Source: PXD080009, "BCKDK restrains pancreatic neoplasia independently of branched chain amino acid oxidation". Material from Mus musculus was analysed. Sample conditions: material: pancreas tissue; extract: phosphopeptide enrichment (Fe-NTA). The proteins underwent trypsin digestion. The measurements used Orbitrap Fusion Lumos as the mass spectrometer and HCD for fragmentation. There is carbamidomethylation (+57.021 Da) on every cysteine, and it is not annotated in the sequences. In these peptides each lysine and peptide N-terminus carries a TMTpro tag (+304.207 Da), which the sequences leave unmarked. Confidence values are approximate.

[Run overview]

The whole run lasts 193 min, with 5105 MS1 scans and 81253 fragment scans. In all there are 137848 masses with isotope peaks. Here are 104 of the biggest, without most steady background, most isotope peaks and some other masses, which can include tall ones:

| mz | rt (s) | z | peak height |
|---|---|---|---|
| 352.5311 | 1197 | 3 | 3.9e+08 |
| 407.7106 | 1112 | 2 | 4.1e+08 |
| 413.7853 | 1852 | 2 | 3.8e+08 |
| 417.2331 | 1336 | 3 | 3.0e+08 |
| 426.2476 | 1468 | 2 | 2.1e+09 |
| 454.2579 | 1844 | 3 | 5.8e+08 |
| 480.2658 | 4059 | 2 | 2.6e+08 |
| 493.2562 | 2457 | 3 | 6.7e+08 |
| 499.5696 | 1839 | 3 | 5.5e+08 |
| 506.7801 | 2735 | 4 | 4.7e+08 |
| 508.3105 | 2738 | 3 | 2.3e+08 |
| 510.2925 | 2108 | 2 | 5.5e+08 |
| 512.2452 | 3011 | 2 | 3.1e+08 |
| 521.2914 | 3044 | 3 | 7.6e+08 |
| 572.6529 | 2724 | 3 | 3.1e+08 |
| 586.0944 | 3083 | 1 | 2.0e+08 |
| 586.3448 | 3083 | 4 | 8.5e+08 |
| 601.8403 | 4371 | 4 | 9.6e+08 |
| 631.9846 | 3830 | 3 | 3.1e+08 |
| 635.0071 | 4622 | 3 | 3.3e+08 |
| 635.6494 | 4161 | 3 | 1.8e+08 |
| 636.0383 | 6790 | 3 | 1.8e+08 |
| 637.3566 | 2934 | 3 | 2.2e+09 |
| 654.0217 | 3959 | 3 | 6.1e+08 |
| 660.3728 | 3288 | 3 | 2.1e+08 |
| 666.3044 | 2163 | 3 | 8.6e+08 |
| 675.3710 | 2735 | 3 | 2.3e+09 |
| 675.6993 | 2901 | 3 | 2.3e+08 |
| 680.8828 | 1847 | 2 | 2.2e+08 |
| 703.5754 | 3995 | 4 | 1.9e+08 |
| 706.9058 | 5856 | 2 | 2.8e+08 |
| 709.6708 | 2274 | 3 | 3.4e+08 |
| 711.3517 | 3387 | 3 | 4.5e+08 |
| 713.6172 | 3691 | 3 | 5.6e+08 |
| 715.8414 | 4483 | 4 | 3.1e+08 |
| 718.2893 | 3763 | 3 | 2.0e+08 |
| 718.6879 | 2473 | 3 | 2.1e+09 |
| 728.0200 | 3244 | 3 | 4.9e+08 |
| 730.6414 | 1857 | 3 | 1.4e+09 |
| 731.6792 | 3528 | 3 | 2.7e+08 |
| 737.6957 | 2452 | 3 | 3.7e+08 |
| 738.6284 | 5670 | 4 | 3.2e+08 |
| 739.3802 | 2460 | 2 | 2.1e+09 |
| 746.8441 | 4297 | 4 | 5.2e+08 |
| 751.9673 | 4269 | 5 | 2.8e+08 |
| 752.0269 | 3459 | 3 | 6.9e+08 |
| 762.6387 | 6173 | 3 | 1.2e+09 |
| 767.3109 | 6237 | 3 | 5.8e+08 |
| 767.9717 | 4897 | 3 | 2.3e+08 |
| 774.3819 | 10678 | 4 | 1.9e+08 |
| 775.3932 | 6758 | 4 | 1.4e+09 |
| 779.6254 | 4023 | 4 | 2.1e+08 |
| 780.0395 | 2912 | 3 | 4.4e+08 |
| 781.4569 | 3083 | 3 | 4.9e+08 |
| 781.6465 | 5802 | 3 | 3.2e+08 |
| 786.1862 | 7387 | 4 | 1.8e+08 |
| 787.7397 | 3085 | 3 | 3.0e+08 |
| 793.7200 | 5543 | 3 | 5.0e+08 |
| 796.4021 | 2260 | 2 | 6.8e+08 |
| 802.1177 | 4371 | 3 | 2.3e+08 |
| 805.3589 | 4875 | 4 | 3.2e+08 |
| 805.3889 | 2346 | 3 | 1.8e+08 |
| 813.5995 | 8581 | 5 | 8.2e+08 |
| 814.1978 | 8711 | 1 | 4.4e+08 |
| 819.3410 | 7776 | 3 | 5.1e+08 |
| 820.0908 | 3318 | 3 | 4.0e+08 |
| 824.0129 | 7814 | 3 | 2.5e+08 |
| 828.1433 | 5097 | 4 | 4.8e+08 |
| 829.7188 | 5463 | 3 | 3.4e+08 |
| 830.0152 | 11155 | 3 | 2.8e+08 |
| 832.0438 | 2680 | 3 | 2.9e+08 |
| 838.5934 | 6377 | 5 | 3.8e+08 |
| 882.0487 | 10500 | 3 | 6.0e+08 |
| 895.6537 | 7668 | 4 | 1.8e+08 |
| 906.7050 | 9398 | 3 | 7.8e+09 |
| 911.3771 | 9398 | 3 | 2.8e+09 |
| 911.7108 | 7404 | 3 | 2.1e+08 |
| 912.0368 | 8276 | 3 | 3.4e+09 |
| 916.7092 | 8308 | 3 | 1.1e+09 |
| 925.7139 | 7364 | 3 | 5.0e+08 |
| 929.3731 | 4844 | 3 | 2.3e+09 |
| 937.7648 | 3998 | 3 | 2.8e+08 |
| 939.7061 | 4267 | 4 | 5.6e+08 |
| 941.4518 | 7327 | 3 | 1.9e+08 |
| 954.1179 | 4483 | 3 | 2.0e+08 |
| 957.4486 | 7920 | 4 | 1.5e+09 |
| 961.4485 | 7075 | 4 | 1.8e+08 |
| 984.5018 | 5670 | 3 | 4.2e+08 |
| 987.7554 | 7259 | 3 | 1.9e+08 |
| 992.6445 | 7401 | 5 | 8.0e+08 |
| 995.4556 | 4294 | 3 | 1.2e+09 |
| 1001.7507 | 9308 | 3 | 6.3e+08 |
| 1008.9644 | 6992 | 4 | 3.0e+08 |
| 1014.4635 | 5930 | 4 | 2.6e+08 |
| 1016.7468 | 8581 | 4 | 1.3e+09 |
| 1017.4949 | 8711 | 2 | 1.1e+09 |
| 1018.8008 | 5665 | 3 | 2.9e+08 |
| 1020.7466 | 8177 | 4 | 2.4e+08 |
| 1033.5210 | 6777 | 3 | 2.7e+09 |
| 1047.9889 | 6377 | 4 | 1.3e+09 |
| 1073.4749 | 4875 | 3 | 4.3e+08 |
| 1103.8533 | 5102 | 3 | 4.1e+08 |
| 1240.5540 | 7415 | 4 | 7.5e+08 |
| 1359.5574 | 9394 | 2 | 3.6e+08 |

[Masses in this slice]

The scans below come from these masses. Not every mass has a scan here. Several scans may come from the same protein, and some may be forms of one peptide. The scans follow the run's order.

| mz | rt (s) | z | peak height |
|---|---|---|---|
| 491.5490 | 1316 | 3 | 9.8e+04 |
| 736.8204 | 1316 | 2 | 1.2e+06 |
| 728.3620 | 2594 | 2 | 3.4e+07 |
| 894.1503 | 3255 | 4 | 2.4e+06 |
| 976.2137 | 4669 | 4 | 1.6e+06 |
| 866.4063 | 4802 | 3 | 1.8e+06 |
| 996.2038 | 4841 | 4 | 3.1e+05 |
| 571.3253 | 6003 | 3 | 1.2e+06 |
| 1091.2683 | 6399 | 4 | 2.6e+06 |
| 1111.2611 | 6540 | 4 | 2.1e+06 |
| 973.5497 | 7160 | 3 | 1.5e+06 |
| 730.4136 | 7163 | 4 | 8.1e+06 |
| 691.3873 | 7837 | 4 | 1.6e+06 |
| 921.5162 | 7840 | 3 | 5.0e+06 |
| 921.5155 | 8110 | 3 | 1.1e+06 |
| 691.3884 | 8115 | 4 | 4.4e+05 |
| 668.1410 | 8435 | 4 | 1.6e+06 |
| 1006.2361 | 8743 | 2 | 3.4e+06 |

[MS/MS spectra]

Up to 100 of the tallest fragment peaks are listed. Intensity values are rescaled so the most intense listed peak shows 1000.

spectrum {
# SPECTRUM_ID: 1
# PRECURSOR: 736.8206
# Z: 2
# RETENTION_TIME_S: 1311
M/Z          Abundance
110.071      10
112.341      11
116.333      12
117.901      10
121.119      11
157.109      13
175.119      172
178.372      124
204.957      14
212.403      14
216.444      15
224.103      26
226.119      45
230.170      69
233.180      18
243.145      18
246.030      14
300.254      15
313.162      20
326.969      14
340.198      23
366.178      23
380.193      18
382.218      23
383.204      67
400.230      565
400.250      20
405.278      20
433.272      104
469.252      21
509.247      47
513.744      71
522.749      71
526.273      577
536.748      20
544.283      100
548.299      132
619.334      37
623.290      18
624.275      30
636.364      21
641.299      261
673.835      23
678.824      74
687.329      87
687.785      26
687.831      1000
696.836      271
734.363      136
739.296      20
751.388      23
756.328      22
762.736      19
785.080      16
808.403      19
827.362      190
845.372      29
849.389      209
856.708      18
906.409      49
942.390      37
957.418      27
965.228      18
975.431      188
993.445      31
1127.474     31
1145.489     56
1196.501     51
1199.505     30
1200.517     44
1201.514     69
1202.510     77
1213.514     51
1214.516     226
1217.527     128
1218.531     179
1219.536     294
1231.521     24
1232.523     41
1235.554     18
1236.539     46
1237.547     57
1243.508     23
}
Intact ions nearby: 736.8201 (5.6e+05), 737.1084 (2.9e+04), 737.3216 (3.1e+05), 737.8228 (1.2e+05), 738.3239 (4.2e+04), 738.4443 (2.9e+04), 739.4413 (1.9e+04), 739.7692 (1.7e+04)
Candidates, best first:
1. QDADDGS[Phospho]PQR - 99%
Assigned peaks:
y1-H2O: 157.109
y1: 175.119
PQ internal: 226.119
y3-H2O: 382.218
y3-NH3: 383.204
y3: 400.230
a1: 405.278
b1: 433.272
y4-H3PO4: 469.252
y5-H3PO4: 526.273
b2: 548.299
b3: 619.334
y6-H3PO4: 641.299
precursor-H3PO4(2+): 687.831
b4: 734.363
y7-H3PO4: 756.328
y8-H3PO4: 827.362
b5: 849.389
b6: 906.409
y9-H3PO4: 942.390
b7-H3PO4: 975.431

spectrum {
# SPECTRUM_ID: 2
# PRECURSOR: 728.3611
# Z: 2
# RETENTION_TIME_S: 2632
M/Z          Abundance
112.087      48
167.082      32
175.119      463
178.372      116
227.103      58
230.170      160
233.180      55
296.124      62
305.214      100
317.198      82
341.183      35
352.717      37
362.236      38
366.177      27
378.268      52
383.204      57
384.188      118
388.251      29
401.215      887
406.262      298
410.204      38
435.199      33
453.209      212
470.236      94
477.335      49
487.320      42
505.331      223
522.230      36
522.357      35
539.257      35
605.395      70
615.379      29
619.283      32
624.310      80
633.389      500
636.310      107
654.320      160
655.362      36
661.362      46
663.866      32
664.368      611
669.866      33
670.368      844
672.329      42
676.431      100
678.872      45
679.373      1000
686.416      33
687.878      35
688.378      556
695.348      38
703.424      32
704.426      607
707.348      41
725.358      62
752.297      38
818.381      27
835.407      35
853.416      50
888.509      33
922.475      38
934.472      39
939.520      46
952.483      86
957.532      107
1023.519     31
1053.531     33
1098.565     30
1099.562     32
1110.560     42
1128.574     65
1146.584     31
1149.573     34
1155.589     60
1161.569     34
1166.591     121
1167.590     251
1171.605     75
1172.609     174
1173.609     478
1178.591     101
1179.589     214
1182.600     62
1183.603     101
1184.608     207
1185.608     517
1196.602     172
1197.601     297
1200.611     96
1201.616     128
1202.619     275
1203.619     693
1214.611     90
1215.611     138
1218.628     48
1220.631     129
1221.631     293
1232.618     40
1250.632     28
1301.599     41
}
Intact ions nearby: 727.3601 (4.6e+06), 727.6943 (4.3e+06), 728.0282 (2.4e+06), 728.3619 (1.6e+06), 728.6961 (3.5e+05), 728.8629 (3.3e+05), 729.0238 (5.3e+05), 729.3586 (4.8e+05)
Candidates, best first:
1. TVQAPSS[Phospho]PER - 99%
Assigned peaks:
Imm-R-NH3: 112.087
y1: 175.119
cleaved tag: 305.214
a1: 378.268
y3-H2O: 383.204
y3-NH3: 384.188
y3: 401.215
b1: 406.262
y4-H3PO4: 470.236
a2: 477.335
b2-H2O: 487.320
b2: 505.331
a3: 605.395
b3-H2O: 615.379
b3: 633.389
y6-H3PO4: 654.320
a4: 676.431
precursor-H3PO4(2+): 679.373
b4-H2O: 686.416
b4: 704.426
y7-H3PO4: 725.358
y6: 752.297
y8-H3PO4: 853.416
b6: 888.509
y9-H3PO4: 952.483
b7-H3PO4: 957.532

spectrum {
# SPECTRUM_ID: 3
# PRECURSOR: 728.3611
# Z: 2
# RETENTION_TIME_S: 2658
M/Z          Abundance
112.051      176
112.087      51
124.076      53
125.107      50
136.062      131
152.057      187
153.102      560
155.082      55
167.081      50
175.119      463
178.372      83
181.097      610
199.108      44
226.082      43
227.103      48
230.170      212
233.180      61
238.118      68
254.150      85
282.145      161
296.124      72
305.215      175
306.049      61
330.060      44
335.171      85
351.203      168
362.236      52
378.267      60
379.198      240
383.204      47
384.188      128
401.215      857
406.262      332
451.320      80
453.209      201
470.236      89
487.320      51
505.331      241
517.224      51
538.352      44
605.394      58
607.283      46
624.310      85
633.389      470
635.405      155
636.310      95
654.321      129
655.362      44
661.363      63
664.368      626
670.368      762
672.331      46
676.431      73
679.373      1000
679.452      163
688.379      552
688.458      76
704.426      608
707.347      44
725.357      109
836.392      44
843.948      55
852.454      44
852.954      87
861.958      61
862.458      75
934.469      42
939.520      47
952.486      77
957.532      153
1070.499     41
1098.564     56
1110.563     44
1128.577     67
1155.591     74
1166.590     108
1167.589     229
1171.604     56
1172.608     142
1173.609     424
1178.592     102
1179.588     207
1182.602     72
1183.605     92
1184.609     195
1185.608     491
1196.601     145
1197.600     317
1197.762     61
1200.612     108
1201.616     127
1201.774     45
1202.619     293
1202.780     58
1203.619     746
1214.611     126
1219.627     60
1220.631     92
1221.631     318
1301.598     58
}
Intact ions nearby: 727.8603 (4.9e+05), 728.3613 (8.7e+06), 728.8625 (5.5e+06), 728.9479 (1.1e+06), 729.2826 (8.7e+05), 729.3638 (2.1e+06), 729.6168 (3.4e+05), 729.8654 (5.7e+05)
Same precursor as scan 2 and at about the same time. The peaks in common include scan 2's b1, b2, b3, b4, y1 and y3.
Candidates, best first:
1. TVQAPSS[Phospho]PER - 95%
Assigned peaks:
Imm-R-NH3: 112.087
y1: 175.119
cleaved tag: 305.215
a1: 378.267
y3-H2O: 383.204
y3-NH3: 384.188
y3: 401.215
b1: 406.262
y4-H3PO4: 470.236
b2-H2O: 487.320
b2: 505.331
y9-NH3(2+): 517.224
a3: 605.394
b3: 633.389
y6-H3PO4: 654.321
a4: 676.431
precursor-H3PO4(2+): 679.373
b4: 704.426
y7-H3PO4: 725.357
y9-H3PO4: 952.486
b7-H3PO4: 957.532

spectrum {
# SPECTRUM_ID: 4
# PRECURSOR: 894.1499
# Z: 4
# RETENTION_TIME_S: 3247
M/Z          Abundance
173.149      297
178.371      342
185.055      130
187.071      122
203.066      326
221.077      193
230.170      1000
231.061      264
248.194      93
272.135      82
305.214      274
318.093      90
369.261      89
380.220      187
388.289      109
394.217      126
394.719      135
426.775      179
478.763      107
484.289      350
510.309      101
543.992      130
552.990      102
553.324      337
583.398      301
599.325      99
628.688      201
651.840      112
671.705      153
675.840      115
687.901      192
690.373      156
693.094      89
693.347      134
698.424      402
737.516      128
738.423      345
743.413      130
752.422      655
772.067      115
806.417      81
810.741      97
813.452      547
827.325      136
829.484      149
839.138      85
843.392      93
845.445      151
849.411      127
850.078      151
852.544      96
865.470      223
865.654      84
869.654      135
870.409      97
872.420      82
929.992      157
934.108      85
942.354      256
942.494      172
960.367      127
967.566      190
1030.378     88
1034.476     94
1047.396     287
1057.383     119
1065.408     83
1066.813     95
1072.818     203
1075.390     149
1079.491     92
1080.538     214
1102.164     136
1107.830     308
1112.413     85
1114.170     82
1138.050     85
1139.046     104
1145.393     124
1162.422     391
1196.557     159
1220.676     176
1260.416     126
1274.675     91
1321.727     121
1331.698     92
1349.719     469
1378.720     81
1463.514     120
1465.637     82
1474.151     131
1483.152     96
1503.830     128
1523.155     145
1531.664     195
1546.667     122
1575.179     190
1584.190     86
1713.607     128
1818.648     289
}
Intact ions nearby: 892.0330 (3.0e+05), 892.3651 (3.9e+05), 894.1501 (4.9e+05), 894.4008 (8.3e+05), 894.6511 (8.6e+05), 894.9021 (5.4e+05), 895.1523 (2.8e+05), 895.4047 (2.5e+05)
Candidates, best first: no confident match

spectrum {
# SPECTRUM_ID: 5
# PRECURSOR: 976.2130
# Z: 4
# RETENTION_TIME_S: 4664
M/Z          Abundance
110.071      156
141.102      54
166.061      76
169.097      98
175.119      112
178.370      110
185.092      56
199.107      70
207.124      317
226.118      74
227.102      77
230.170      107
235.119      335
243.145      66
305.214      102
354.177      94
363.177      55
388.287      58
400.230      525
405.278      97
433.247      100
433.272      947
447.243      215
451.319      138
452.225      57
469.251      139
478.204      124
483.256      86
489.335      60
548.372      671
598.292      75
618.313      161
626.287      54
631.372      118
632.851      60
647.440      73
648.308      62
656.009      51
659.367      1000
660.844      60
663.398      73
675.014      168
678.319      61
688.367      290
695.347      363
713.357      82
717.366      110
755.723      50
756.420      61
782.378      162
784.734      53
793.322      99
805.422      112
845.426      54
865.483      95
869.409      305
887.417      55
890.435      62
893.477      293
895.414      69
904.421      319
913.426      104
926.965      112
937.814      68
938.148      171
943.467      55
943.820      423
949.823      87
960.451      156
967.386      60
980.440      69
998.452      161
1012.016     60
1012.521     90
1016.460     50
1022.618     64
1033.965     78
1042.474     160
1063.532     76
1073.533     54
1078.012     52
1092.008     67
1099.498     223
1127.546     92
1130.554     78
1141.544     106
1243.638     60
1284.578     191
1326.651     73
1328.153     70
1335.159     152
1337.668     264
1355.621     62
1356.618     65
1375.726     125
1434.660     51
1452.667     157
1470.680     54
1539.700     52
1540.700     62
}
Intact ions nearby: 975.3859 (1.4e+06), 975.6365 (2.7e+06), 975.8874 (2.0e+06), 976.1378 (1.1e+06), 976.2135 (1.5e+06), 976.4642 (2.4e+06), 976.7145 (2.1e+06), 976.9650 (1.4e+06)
Candidates, best first:
1. QPEPHPGSLQPHQDLGLESPAGQTESSPES[Phospho]PQR - 99%
Assigned peaks:
Imm-H: 110.071
PA-CO internal: 141.102
PA internal: 169.097
y1: 175.119
SP internal: 185.092
PE-CO internal: 199.107
PH-CO internal: 207.124
QP internal: 226.118
PE internal: 227.102
PH internal: 235.119
cleaved tag: 305.214
PAGQ internal: 354.177
QPH internal: 363.177
y3: 400.230
a1: 405.278
b1: 433.272
b5(2+): 447.243
y4-H3PO4: 469.251
PHQD internal: 478.204
PGSLQ internal: 483.256
y5-H3PO4: 598.292
b14(3+): 618.313
a3: 631.372
PHQDLG internal: 648.308
b15(3+): 656.009
b3: 659.367
b16(3+): 675.014
b10(2+): 688.367
y6-H3PO4: 695.347
b18(3+): 755.723
b4: 756.420
y7-H3PO4: 782.378
b19(3+): 784.734
y6: 793.322
b12(2+): 805.422
a5: 865.483
y8-H3PO4: 869.409
b5: 893.477
b14(2+): 926.965
y8: 967.386
y9-H3PO4: 998.452
b16(2+): 1012.016
b16(2+) M+1: 1012.521
y19-H2O(2+): 1016.460
y10-H3PO4: 1099.498
y12-H3PO4: 1284.578
y13-H3PO4: 1355.621
y13-H3PO4 M+1: 1356.618
b10: 1375.726
y14-H3PO4: 1452.667
y15-H3PO4: 1539.700
y15-H3PO4 M+1: 1540.700

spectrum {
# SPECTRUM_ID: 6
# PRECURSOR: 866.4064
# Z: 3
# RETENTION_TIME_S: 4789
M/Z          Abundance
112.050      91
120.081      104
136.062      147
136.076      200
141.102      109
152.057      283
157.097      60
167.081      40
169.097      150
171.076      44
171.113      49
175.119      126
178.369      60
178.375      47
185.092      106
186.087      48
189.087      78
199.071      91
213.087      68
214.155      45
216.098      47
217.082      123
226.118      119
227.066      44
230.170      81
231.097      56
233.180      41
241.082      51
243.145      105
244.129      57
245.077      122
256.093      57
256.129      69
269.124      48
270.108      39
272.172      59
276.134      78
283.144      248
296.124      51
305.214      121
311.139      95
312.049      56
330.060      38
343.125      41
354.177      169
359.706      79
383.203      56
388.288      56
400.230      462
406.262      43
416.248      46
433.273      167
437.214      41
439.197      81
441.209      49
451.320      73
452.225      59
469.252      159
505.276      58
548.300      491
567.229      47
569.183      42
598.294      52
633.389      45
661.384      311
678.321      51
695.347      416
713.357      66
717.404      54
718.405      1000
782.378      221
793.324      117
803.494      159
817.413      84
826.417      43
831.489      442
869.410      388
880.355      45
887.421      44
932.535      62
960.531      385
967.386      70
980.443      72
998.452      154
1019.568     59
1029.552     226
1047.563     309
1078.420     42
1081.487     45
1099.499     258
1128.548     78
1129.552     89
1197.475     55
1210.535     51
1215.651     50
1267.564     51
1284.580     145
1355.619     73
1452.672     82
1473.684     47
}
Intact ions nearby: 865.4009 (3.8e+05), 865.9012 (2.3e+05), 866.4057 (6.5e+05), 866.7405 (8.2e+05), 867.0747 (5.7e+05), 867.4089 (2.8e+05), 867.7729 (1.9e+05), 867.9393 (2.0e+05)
Against scan 5, this peptide measures about 1304.63 Da lighter. Shared peaks include scan 5's b1, y1, y3, y6 and y8.
Candidates, best first:
1. QDLGLESPAGQTESSPES[Phospho]PQR - 99%
Assigned peaks:
PA-CO internal: 141.102
SP-CO internal: 157.097
SP-H2O internal: 167.081
PA internal: 169.097
LG internal: 171.113
y1: 175.119
SP internal: 185.092
GQ internal: 186.087
ES-CO internal: 189.087
ES-H2O internal: 199.071
TE-H2O internal: 213.087
ES internal: 217.082
PQ internal: 226.118
TE internal: 231.097
SPA internal: 256.129
cleaved tag: 305.214
PAGQ internal: 354.177
y3-NH3: 383.203
y3: 400.230
b1: 433.273
y4-H3PO4: 469.252
b2: 548.300
y4: 567.229
y5-H3PO4: 598.294
a3: 633.389
b3: 661.384
y6-H3PO4: 695.347
b4: 718.405
y7-H3PO4: 782.378
y6: 793.324
a5: 803.494
b5: 831.489
y8-H3PO4: 869.410
y7: 880.355
a6: 932.535
b6: 960.531
y8: 967.386
y9-H3PO4: 998.452
a7: 1019.568
b7-H2O: 1029.552
b7: 1047.563
y9-H2O: 1078.420
y10-H3PO4: 1099.499
y10: 1197.475
b9: 1215.651
y12-H3PO4: 1284.580
y13-H3PO4: 1355.619
y14-H3PO4: 1452.672

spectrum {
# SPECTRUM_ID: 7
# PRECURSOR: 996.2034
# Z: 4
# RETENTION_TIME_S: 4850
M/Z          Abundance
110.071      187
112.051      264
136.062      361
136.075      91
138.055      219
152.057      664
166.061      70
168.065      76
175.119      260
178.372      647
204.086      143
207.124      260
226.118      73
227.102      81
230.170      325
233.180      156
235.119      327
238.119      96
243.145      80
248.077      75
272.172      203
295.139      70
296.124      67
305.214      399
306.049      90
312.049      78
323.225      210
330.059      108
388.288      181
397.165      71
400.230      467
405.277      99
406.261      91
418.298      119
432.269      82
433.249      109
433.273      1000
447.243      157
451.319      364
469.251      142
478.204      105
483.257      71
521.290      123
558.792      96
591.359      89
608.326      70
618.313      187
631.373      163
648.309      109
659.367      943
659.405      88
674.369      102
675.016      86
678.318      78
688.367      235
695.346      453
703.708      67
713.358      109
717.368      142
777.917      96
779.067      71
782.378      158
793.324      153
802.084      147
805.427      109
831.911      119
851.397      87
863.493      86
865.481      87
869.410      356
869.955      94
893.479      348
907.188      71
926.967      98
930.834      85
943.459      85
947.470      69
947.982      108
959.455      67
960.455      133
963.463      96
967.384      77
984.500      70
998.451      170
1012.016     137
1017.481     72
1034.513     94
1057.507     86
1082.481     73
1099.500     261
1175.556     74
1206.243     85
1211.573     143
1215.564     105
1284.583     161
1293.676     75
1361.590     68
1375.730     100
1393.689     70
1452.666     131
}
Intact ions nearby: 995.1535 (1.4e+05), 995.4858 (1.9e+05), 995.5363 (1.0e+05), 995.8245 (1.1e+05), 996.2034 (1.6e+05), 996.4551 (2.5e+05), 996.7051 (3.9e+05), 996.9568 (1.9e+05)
Compared with scan 5, this peptide measures about 79.96 Da heavier. Recurring here: that scan's b14(2+), b14(3+), b16(2+), b16(3+), y1, y3, y6 and y8.
Candidates, best first:
1. QPEPHPGSLQPHQDLGLES[Phospho]PAGQTESSPES[Phospho]PQR - 99%
Assigned peaks:
Imm-H: 110.071
y1: 175.119
PH-CO internal: 207.124
QP internal: 226.118
PE internal: 227.102
PH internal: 235.119
cleaved tag: 305.214
y6(2+): 397.165
y3: 400.230
a1: 405.277
b1: 433.273
b5(2+): 447.243
y4-H3PO4: 469.251
PHQD internal: 478.204
PGSLQ internal: 483.257
b8-H2O(2+): 558.792
b14(3+): 618.313
a3: 631.373
PHQDLG internal: 648.309
b3: 659.367
b16(3+): 675.016
y13-H3PO4(2+): 678.318
b10(2+): 688.367
y6-H3PO4: 695.346
y7-H3PO4: 782.378
y6: 793.324
b12(2+): 805.427
a5: 865.481
y8-H3PO4: 869.410
b5: 893.479
b14(2+): 926.967
y8: 967.384
y9-H3PO4: 998.451
b16(2+): 1012.016
y10-H3PO4: 1099.500
y12-H3PO4: 1284.583
b10: 1375.730
y14-H3PO4: 1452.666

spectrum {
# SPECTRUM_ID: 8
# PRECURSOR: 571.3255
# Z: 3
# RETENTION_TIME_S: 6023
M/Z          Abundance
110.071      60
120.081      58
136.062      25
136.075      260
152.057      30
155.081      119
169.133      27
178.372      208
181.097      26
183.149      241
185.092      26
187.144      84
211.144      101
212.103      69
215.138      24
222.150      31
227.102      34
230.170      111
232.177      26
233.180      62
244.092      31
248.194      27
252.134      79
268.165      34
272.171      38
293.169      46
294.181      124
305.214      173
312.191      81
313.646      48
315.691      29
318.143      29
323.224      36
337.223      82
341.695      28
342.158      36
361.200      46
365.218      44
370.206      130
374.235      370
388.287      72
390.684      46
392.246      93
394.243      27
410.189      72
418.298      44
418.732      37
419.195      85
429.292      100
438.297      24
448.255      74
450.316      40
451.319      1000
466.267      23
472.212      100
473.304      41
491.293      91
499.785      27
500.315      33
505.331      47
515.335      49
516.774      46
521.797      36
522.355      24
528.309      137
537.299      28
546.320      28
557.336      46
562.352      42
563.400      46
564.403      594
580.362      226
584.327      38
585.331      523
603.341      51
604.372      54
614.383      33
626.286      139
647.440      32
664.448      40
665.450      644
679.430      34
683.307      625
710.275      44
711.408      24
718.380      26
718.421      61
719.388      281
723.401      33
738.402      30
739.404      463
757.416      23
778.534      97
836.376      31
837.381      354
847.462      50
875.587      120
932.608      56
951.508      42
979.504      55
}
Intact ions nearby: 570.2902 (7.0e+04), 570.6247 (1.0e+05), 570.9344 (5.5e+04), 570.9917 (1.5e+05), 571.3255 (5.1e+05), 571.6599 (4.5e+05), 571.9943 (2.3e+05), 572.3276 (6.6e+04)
Candidates, best first:
1. S[Phospho]PGGPGPLTLK - 99%
Assigned peaks:
PG internal: 155.081
PL-CO internal: 183.149
LT-CO internal: 187.144
PL internal: 211.144
PGG internal: 212.103
LT internal: 215.138
PGP internal: 252.134
GPL internal: 268.165
PLT-H2O internal: 294.181
cleaved tag: 305.214
PLT internal: 312.191
PGPL internal: 365.218
y5-H2O(2+): 429.292
y5(2+): 438.297
y1: 451.319
PGPLT internal: 466.267
b1: 472.212
y7(2+): 515.335
b3-H3PO4: 528.309
y2: 564.403
b4-H3PO4: 585.331
b3: 626.286
y3-H2O: 647.440
y3: 665.450
b4: 683.307
b6-H3PO4: 739.404
y4: 778.534
b6: 837.381
y5: 875.587
y6: 932.608

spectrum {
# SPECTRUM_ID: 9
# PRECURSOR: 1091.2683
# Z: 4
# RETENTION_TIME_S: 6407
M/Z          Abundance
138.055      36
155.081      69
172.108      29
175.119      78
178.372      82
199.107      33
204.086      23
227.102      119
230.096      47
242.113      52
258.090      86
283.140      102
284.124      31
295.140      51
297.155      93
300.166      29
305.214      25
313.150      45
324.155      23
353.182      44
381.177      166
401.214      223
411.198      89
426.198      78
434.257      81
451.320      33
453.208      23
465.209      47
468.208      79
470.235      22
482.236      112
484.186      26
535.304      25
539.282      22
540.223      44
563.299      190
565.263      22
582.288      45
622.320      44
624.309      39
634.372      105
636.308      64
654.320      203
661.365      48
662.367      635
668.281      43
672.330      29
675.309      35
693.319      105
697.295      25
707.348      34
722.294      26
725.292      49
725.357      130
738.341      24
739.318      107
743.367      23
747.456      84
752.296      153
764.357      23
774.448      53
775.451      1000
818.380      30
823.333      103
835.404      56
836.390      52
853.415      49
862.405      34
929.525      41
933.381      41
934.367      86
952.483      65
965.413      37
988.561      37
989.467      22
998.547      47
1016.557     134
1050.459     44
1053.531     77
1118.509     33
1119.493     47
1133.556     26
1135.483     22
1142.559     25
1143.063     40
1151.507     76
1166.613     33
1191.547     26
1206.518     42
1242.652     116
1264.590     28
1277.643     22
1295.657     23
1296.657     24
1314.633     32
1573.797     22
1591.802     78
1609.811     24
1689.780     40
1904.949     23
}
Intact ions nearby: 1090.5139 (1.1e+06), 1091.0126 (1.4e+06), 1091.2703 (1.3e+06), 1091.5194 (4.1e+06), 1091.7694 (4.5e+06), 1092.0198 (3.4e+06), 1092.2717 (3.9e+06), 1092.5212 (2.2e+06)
Compared with scan 2, the neutral mass is about 2906.34 Da heavier. The peaks in common include that scan's y1, y3 and y6.
Candidates, best first:
1. EEVIPGSPEPCPGQQAPGPEPSQPAQELTVQAPSS[Phospho]PER - 95%
Assigned peaks:
PG internal: 155.081
y1: 175.119
PE-CO internal: 199.107
PE internal: 227.102
PC-CO internal: 230.096
PGS internal: 242.113
PC internal: 258.090
PGQ internal: 283.140
GPE internal: 284.124
PSQ-H2O internal: 295.140
QAP internal: 297.155
cleaved tag: 305.214
PSQ internal: 313.150
PEP internal: 324.155
PGPE internal: 381.177
y3: 401.214
PGQQ internal: 411.198
PAQE internal: 426.198
b1: 434.257
PGSPE internal: 468.208
y4-H3PO4: 470.235
PGQQA internal: 482.236
PEPC internal: 484.186
a2: 535.304
PAQEL internal: 539.282
PCPGQ internal: 540.223
b2: 563.299
PGSPEP internal: 565.263
a3: 634.372
y6-H3PO4: 654.320
b3: 662.367
PCPGQQ internal: 668.281
y7-H3PO4: 725.357
a4: 747.456
y6: 752.296
b4: 775.451
y7: 823.333
y15-H2O(2+): 836.390
y8-H3PO4: 853.415
b6: 929.525
y8-H2O: 933.381
y8-NH3: 934.367
y9-H3PO4: 952.483
a7: 988.561
b7-H2O: 998.547
b7: 1016.557
y9: 1050.459
y10-H3PO4: 1053.531
y22-H3PO4(2+): 1142.559
y22-H3PO4(2+) M+1: 1143.063
y10: 1151.507
y11-H3PO4: 1166.613
y22(2+): 1191.547
b9: 1242.652
y11: 1264.590
y12-H3PO4: 1295.657
y12-H3PO4 M+1: 1296.657
y15-H3PO4: 1591.802
y15: 1689.780

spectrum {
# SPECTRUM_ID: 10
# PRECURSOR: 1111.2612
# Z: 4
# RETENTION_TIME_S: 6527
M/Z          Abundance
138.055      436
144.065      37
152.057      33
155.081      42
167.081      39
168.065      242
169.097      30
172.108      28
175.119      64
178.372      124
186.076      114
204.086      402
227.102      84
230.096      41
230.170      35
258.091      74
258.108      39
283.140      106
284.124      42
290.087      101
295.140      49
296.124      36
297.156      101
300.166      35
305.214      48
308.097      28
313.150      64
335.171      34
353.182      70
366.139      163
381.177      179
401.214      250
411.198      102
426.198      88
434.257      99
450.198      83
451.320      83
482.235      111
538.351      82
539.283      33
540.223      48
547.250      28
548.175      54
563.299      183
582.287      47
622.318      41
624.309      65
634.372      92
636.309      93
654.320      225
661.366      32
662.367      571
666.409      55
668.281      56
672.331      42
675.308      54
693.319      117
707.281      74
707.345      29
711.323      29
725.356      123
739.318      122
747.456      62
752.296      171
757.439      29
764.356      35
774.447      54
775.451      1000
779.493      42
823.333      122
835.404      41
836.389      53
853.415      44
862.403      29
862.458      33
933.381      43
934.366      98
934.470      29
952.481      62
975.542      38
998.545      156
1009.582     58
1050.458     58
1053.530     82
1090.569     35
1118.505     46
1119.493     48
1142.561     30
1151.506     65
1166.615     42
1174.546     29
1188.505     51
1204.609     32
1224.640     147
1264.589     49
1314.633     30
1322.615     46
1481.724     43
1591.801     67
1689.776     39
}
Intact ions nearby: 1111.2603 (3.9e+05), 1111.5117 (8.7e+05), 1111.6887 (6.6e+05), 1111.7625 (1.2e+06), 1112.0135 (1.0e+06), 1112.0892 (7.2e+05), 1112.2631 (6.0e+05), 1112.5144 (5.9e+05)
Against scan 9, the neutral mass is about 79.97 Da heavier. Shared peaks include that scan's y1, y3, y6, y7, y9, y10, y11 and y15. Shifted by that mass: that scan's b9 to 1322.615.
Candidates, best first:
1. EEVIPGS[Phospho]PEPCPGQQAPGPEPSQPAQELTVQAPSS[Phospho]PER - 75%
2. EEVIPGS[Phospho]PEPCPGQQAPGPEPSQPAQELTVQAPS[Phospho]SPER - 15%
The fragments leave the site open.
Assigned peaks for the leading candidate:
PG internal: 155.081
AP internal: 169.097
y1: 175.119
PE internal: 227.102
PC-CO internal: 230.096
PC internal: 258.091
QE internal: 258.108
PGQ internal: 283.140
GPE internal: 284.124
PSQ-H2O internal: 295.140
QAP internal: 297.156
cleaved tag: 305.214
PSQ internal: 313.150
PGPE internal: 381.177
y3: 401.214
PGQQ internal: 411.198
PAQE internal: 426.198
b1: 434.257
PGQQA internal: 482.235
PAQEL internal: 539.283
PCPGQ internal: 540.223
PGS[Phospho]PE internal: 548.175
b2: 563.299
a3: 634.372
y6-H3PO4: 654.320
b3: 662.367
PCPGQQ internal: 668.281
y7-H3PO4: 725.356
a4: 747.456
y6: 752.296
b4-H2O: 757.439
b4: 775.451
y7: 823.333
y15-H2O(2+): 836.389
y8-H3PO4: 853.415
y8-H2O: 933.381
y8-NH3: 934.366
y9-H3PO4: 952.481
b7-H3PO4: 998.545
y9: 1050.458
y10-H3PO4: 1053.530
y22-H3PO4(2+): 1142.561
y10: 1151.506
y11-H3PO4: 1166.615
b9-H3PO4: 1224.640
y11: 1264.589
b9: 1322.615
b11-H3PO4: 1481.724
y15-H3PO4: 1591.801
y15: 1689.776

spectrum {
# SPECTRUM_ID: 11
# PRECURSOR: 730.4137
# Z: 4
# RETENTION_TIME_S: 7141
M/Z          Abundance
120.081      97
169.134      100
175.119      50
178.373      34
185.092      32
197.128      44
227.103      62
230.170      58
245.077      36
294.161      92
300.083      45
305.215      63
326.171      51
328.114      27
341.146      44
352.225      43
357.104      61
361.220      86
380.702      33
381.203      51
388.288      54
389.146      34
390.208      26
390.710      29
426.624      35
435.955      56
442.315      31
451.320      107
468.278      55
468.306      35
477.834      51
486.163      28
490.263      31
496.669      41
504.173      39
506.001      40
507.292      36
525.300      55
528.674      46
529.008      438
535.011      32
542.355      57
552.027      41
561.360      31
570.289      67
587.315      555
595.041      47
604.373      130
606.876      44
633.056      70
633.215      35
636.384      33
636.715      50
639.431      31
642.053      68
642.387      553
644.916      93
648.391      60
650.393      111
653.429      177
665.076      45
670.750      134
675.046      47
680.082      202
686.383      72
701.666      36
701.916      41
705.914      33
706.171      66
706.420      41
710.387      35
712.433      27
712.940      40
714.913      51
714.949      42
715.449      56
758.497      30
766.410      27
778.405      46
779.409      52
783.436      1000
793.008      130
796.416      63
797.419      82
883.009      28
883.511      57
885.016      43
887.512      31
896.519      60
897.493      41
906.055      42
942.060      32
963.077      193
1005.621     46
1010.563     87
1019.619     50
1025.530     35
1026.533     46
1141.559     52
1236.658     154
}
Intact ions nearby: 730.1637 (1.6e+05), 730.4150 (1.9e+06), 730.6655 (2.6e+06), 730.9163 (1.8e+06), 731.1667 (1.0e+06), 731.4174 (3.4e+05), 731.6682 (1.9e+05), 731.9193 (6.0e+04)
Candidates, best first:
1. RLEGLKPLS[Phospho]PENLPVPEVSR - 99%
Assigned peaks:
PV-CO internal: 169.134
y1: 175.119
PV internal: 197.128
PE internal: 227.103
y5(2+): 294.161
cleaved tag: 305.215
VPE internal: 326.171
PEN internal: 341.146
b3(2+): 352.225
y3: 361.220
b6(3+): 435.955
b7(3+): 468.306
y4: 490.263
b8(3+): 506.001
y5-NH3: 570.289
y5: 587.315
b6-NH3(2+): 644.916
b6(2+): 653.429
b12(3+): 675.046
y6: 686.383
precursor-H3PO4(4+): 705.914
precursor-H3PO4(4+) M+1: 706.171
precursor-H3PO4(4+) M+2: 706.420
b8(2+): 758.497
y7-NH3: 766.410
y7: 783.436
b9-H3PO4(2+): 793.008
y8: 896.519
b11-H3PO4(2+): 906.055
b12-H3PO4(2+): 963.077
y9: 1010.563
b13-H3PO4(2+): 1019.619
y11: 1236.658

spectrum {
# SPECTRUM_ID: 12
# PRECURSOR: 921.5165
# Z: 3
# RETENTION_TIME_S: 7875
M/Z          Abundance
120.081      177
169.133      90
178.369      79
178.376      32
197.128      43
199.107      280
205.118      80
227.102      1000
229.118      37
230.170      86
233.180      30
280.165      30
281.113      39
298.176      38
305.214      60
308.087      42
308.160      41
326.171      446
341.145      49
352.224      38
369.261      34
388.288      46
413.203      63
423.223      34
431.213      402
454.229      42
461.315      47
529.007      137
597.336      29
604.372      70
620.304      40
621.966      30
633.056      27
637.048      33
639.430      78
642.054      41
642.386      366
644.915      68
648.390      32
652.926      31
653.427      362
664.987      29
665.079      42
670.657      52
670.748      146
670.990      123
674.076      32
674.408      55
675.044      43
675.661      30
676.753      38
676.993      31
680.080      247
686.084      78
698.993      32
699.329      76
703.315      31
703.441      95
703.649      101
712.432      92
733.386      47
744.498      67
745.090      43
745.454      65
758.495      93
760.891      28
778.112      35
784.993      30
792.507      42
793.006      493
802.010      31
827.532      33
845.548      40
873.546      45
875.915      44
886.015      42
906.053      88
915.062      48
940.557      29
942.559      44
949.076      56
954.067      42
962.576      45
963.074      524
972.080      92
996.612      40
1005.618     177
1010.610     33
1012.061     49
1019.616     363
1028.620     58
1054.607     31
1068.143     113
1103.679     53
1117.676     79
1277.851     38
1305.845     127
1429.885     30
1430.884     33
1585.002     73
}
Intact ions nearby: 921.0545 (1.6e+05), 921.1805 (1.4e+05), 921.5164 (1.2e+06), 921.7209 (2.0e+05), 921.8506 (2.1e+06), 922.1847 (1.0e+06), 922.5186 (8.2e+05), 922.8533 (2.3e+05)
Relative to scan 11, this peptide measures about 156.10 Da lighter. Recurring here: scan 11's b3(2+), b6(2+) and b8(2+). Shifted by that mass: scan 11's y3 to 205.118 (y2 here), y5 to 431.213 (y4 here).
Candidates, best first:
1. RLEGLKPLS[Phospho]PENLPVPEVS - 99%
Assigned peaks:
y2: 205.118
cleaved tag: 305.214
VPE-H2O internal: 308.160
VPE internal: 326.171
PEN internal: 341.145
b3(2+): 352.224
y4-H2O: 413.203
PVPE internal: 423.223
y4: 431.213
PENL internal: 454.229
b1: 461.315
b6-NH3(2+): 644.915
b6(2+): 653.427
b3: 703.441
b8(2+): 758.495
b9-H3PO4(2+): 793.006
a5: 845.548
b5: 873.546
b11-H3PO4(2+): 906.053
b12-H3PO4(2+): 963.074
b12(2+): 1012.061
b13-H3PO4(2+): 1019.616
b14-H3PO4(2+): 1068.143
b15-H3PO4(2+): 1117.676
a6: 1277.851
b6: 1305.845
b9-H3PO4: 1585.002

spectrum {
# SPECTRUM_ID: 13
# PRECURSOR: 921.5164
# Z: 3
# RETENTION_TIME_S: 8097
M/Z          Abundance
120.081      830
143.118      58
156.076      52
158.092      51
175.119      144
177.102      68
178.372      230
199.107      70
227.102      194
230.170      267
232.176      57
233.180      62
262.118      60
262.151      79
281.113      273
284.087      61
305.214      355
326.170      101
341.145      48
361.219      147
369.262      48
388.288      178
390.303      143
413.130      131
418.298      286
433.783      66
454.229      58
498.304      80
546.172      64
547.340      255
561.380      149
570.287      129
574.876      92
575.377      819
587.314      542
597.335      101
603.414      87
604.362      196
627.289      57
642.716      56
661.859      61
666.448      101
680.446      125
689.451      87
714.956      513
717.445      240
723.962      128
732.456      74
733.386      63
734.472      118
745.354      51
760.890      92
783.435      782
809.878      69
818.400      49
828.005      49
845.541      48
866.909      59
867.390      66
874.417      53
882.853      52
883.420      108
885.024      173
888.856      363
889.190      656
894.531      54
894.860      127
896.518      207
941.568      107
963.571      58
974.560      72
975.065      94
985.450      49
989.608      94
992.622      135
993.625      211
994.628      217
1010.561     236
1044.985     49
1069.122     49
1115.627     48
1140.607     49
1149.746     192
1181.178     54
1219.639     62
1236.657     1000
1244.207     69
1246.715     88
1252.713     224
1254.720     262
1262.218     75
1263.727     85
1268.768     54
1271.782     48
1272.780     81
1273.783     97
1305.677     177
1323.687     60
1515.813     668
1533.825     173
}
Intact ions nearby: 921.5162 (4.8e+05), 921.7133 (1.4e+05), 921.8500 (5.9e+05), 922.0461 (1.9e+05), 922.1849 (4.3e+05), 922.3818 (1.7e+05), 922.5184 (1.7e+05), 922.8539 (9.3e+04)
Compared with scan 11, this peptide measures about 156.10 Da lighter. Recurring here: that scan's y1, y3, y5, y7, y8, y9 and y11. Shifted by that mass, divided by the ion's charge: that scan's b6(2+) to 575.377 (b5(2+) here), b8(2+) to 680.446 (b7(2+) here).
Candidates, best first:
1. LEGLKPLS[Phospho]PENLPVPEVSR - 99%
Assigned peaks:
y1-NH3: 158.092
y1: 175.119
PE-CO internal: 199.107
PE internal: 227.102
y2: 262.151
cleaved tag: 305.214
VPE internal: 326.170
PEN internal: 341.145
y3: 361.219
a1: 390.303
b1: 418.298
PENL internal: 454.229
b2: 547.340
y5-NH3: 570.287
b5(2+): 575.377
y5: 587.314
GLK internal: 603.414
b3: 604.362
b7(2+): 680.446
a4: 689.451
b8-H3PO4(2+): 714.956
b4: 717.445
EGLK internal: 732.456
y7: 783.435
b10-H3PO4(2+): 828.005
b11-H3PO4(2+): 885.024
precursor-H3PO4(3+): 888.856
precursor-H3PO4(3+) M+1: 889.190
y8: 896.518
b12-H3PO4(2+): 941.568
y15-H3PO4(2+): 974.560
y15-H3PO4(2+) M+1: 975.065
y9: 1010.561
b5: 1149.746
y11-NH3: 1219.639
y11: 1236.657
y12-H3PO4: 1305.677
y14-H3PO4: 1515.813

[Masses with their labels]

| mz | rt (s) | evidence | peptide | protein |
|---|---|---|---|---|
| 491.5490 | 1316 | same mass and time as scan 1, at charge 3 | QDADDGS[Phospho]PQR | Ccdc86 |
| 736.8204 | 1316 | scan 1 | QDADDGS[Phospho]PQR | Ccdc86 |
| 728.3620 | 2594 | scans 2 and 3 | TVQAPSS[Phospho]PER | Ccdc86 |
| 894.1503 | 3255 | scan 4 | unknown | - |
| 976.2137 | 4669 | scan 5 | QPEPHPGSLQPHQDLGLESPAGQTESSPES[Phospho]PQR | Ccdc86 |
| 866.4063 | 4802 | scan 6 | QDLGLESPAGQTESSPES[Phospho]PQR | Ccdc86 |
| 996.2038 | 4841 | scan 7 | QPEPHPGSLQPHQDLGLES[Phospho]PAGQTESSPES[Phospho]PQR | Ccdc86 |
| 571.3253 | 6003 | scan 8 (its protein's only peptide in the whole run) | S[Phospho]PGGPGPLTLK | Zyx (rests on one peptide) |
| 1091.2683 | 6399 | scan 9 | EEVIPGSPEPCPGQQAPGPEPSQPAQELTVQAPSS[Phospho]PER | Ccdc86 |
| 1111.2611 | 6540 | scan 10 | EEVIPGS[Phospho]PEPCPGQQAPGPEPSQPAQELTVQAPSS[Phospho]PER (site uncertain) | Ccdc86 |
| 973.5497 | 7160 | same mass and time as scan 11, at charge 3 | RLEGLKPLS[Phospho]PENLPVPEVSR | Ccdc86 |
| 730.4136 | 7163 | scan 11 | RLEGLKPLS[Phospho]PENLPVPEVSR | Ccdc86 |
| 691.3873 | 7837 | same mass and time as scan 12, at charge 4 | RLEGLKPLS[Phospho]PENLPVPEVS | Ccdc86 |
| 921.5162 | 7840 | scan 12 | RLEGLKPLS[Phospho]PENLPVPEVS | Ccdc86 |
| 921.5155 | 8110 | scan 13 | LEGLKPLS[Phospho]PENLPVPEVSR | Ccdc86 |
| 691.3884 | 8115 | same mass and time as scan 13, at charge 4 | LEGLKPLS[Phospho]PENLPVPEVSR | Ccdc86 |
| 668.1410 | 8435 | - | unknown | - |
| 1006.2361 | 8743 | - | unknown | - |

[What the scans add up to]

- Scans 1, 2, 3, 5, 6, 7, 9, 10, 11, 12 and 13: 8 peptides of Coiled-coil domain-containing protein 86 (Ccdc86, Q9JJ89). These scans cover residues 10-29, 155-197 and 219-256 of its 426 residues.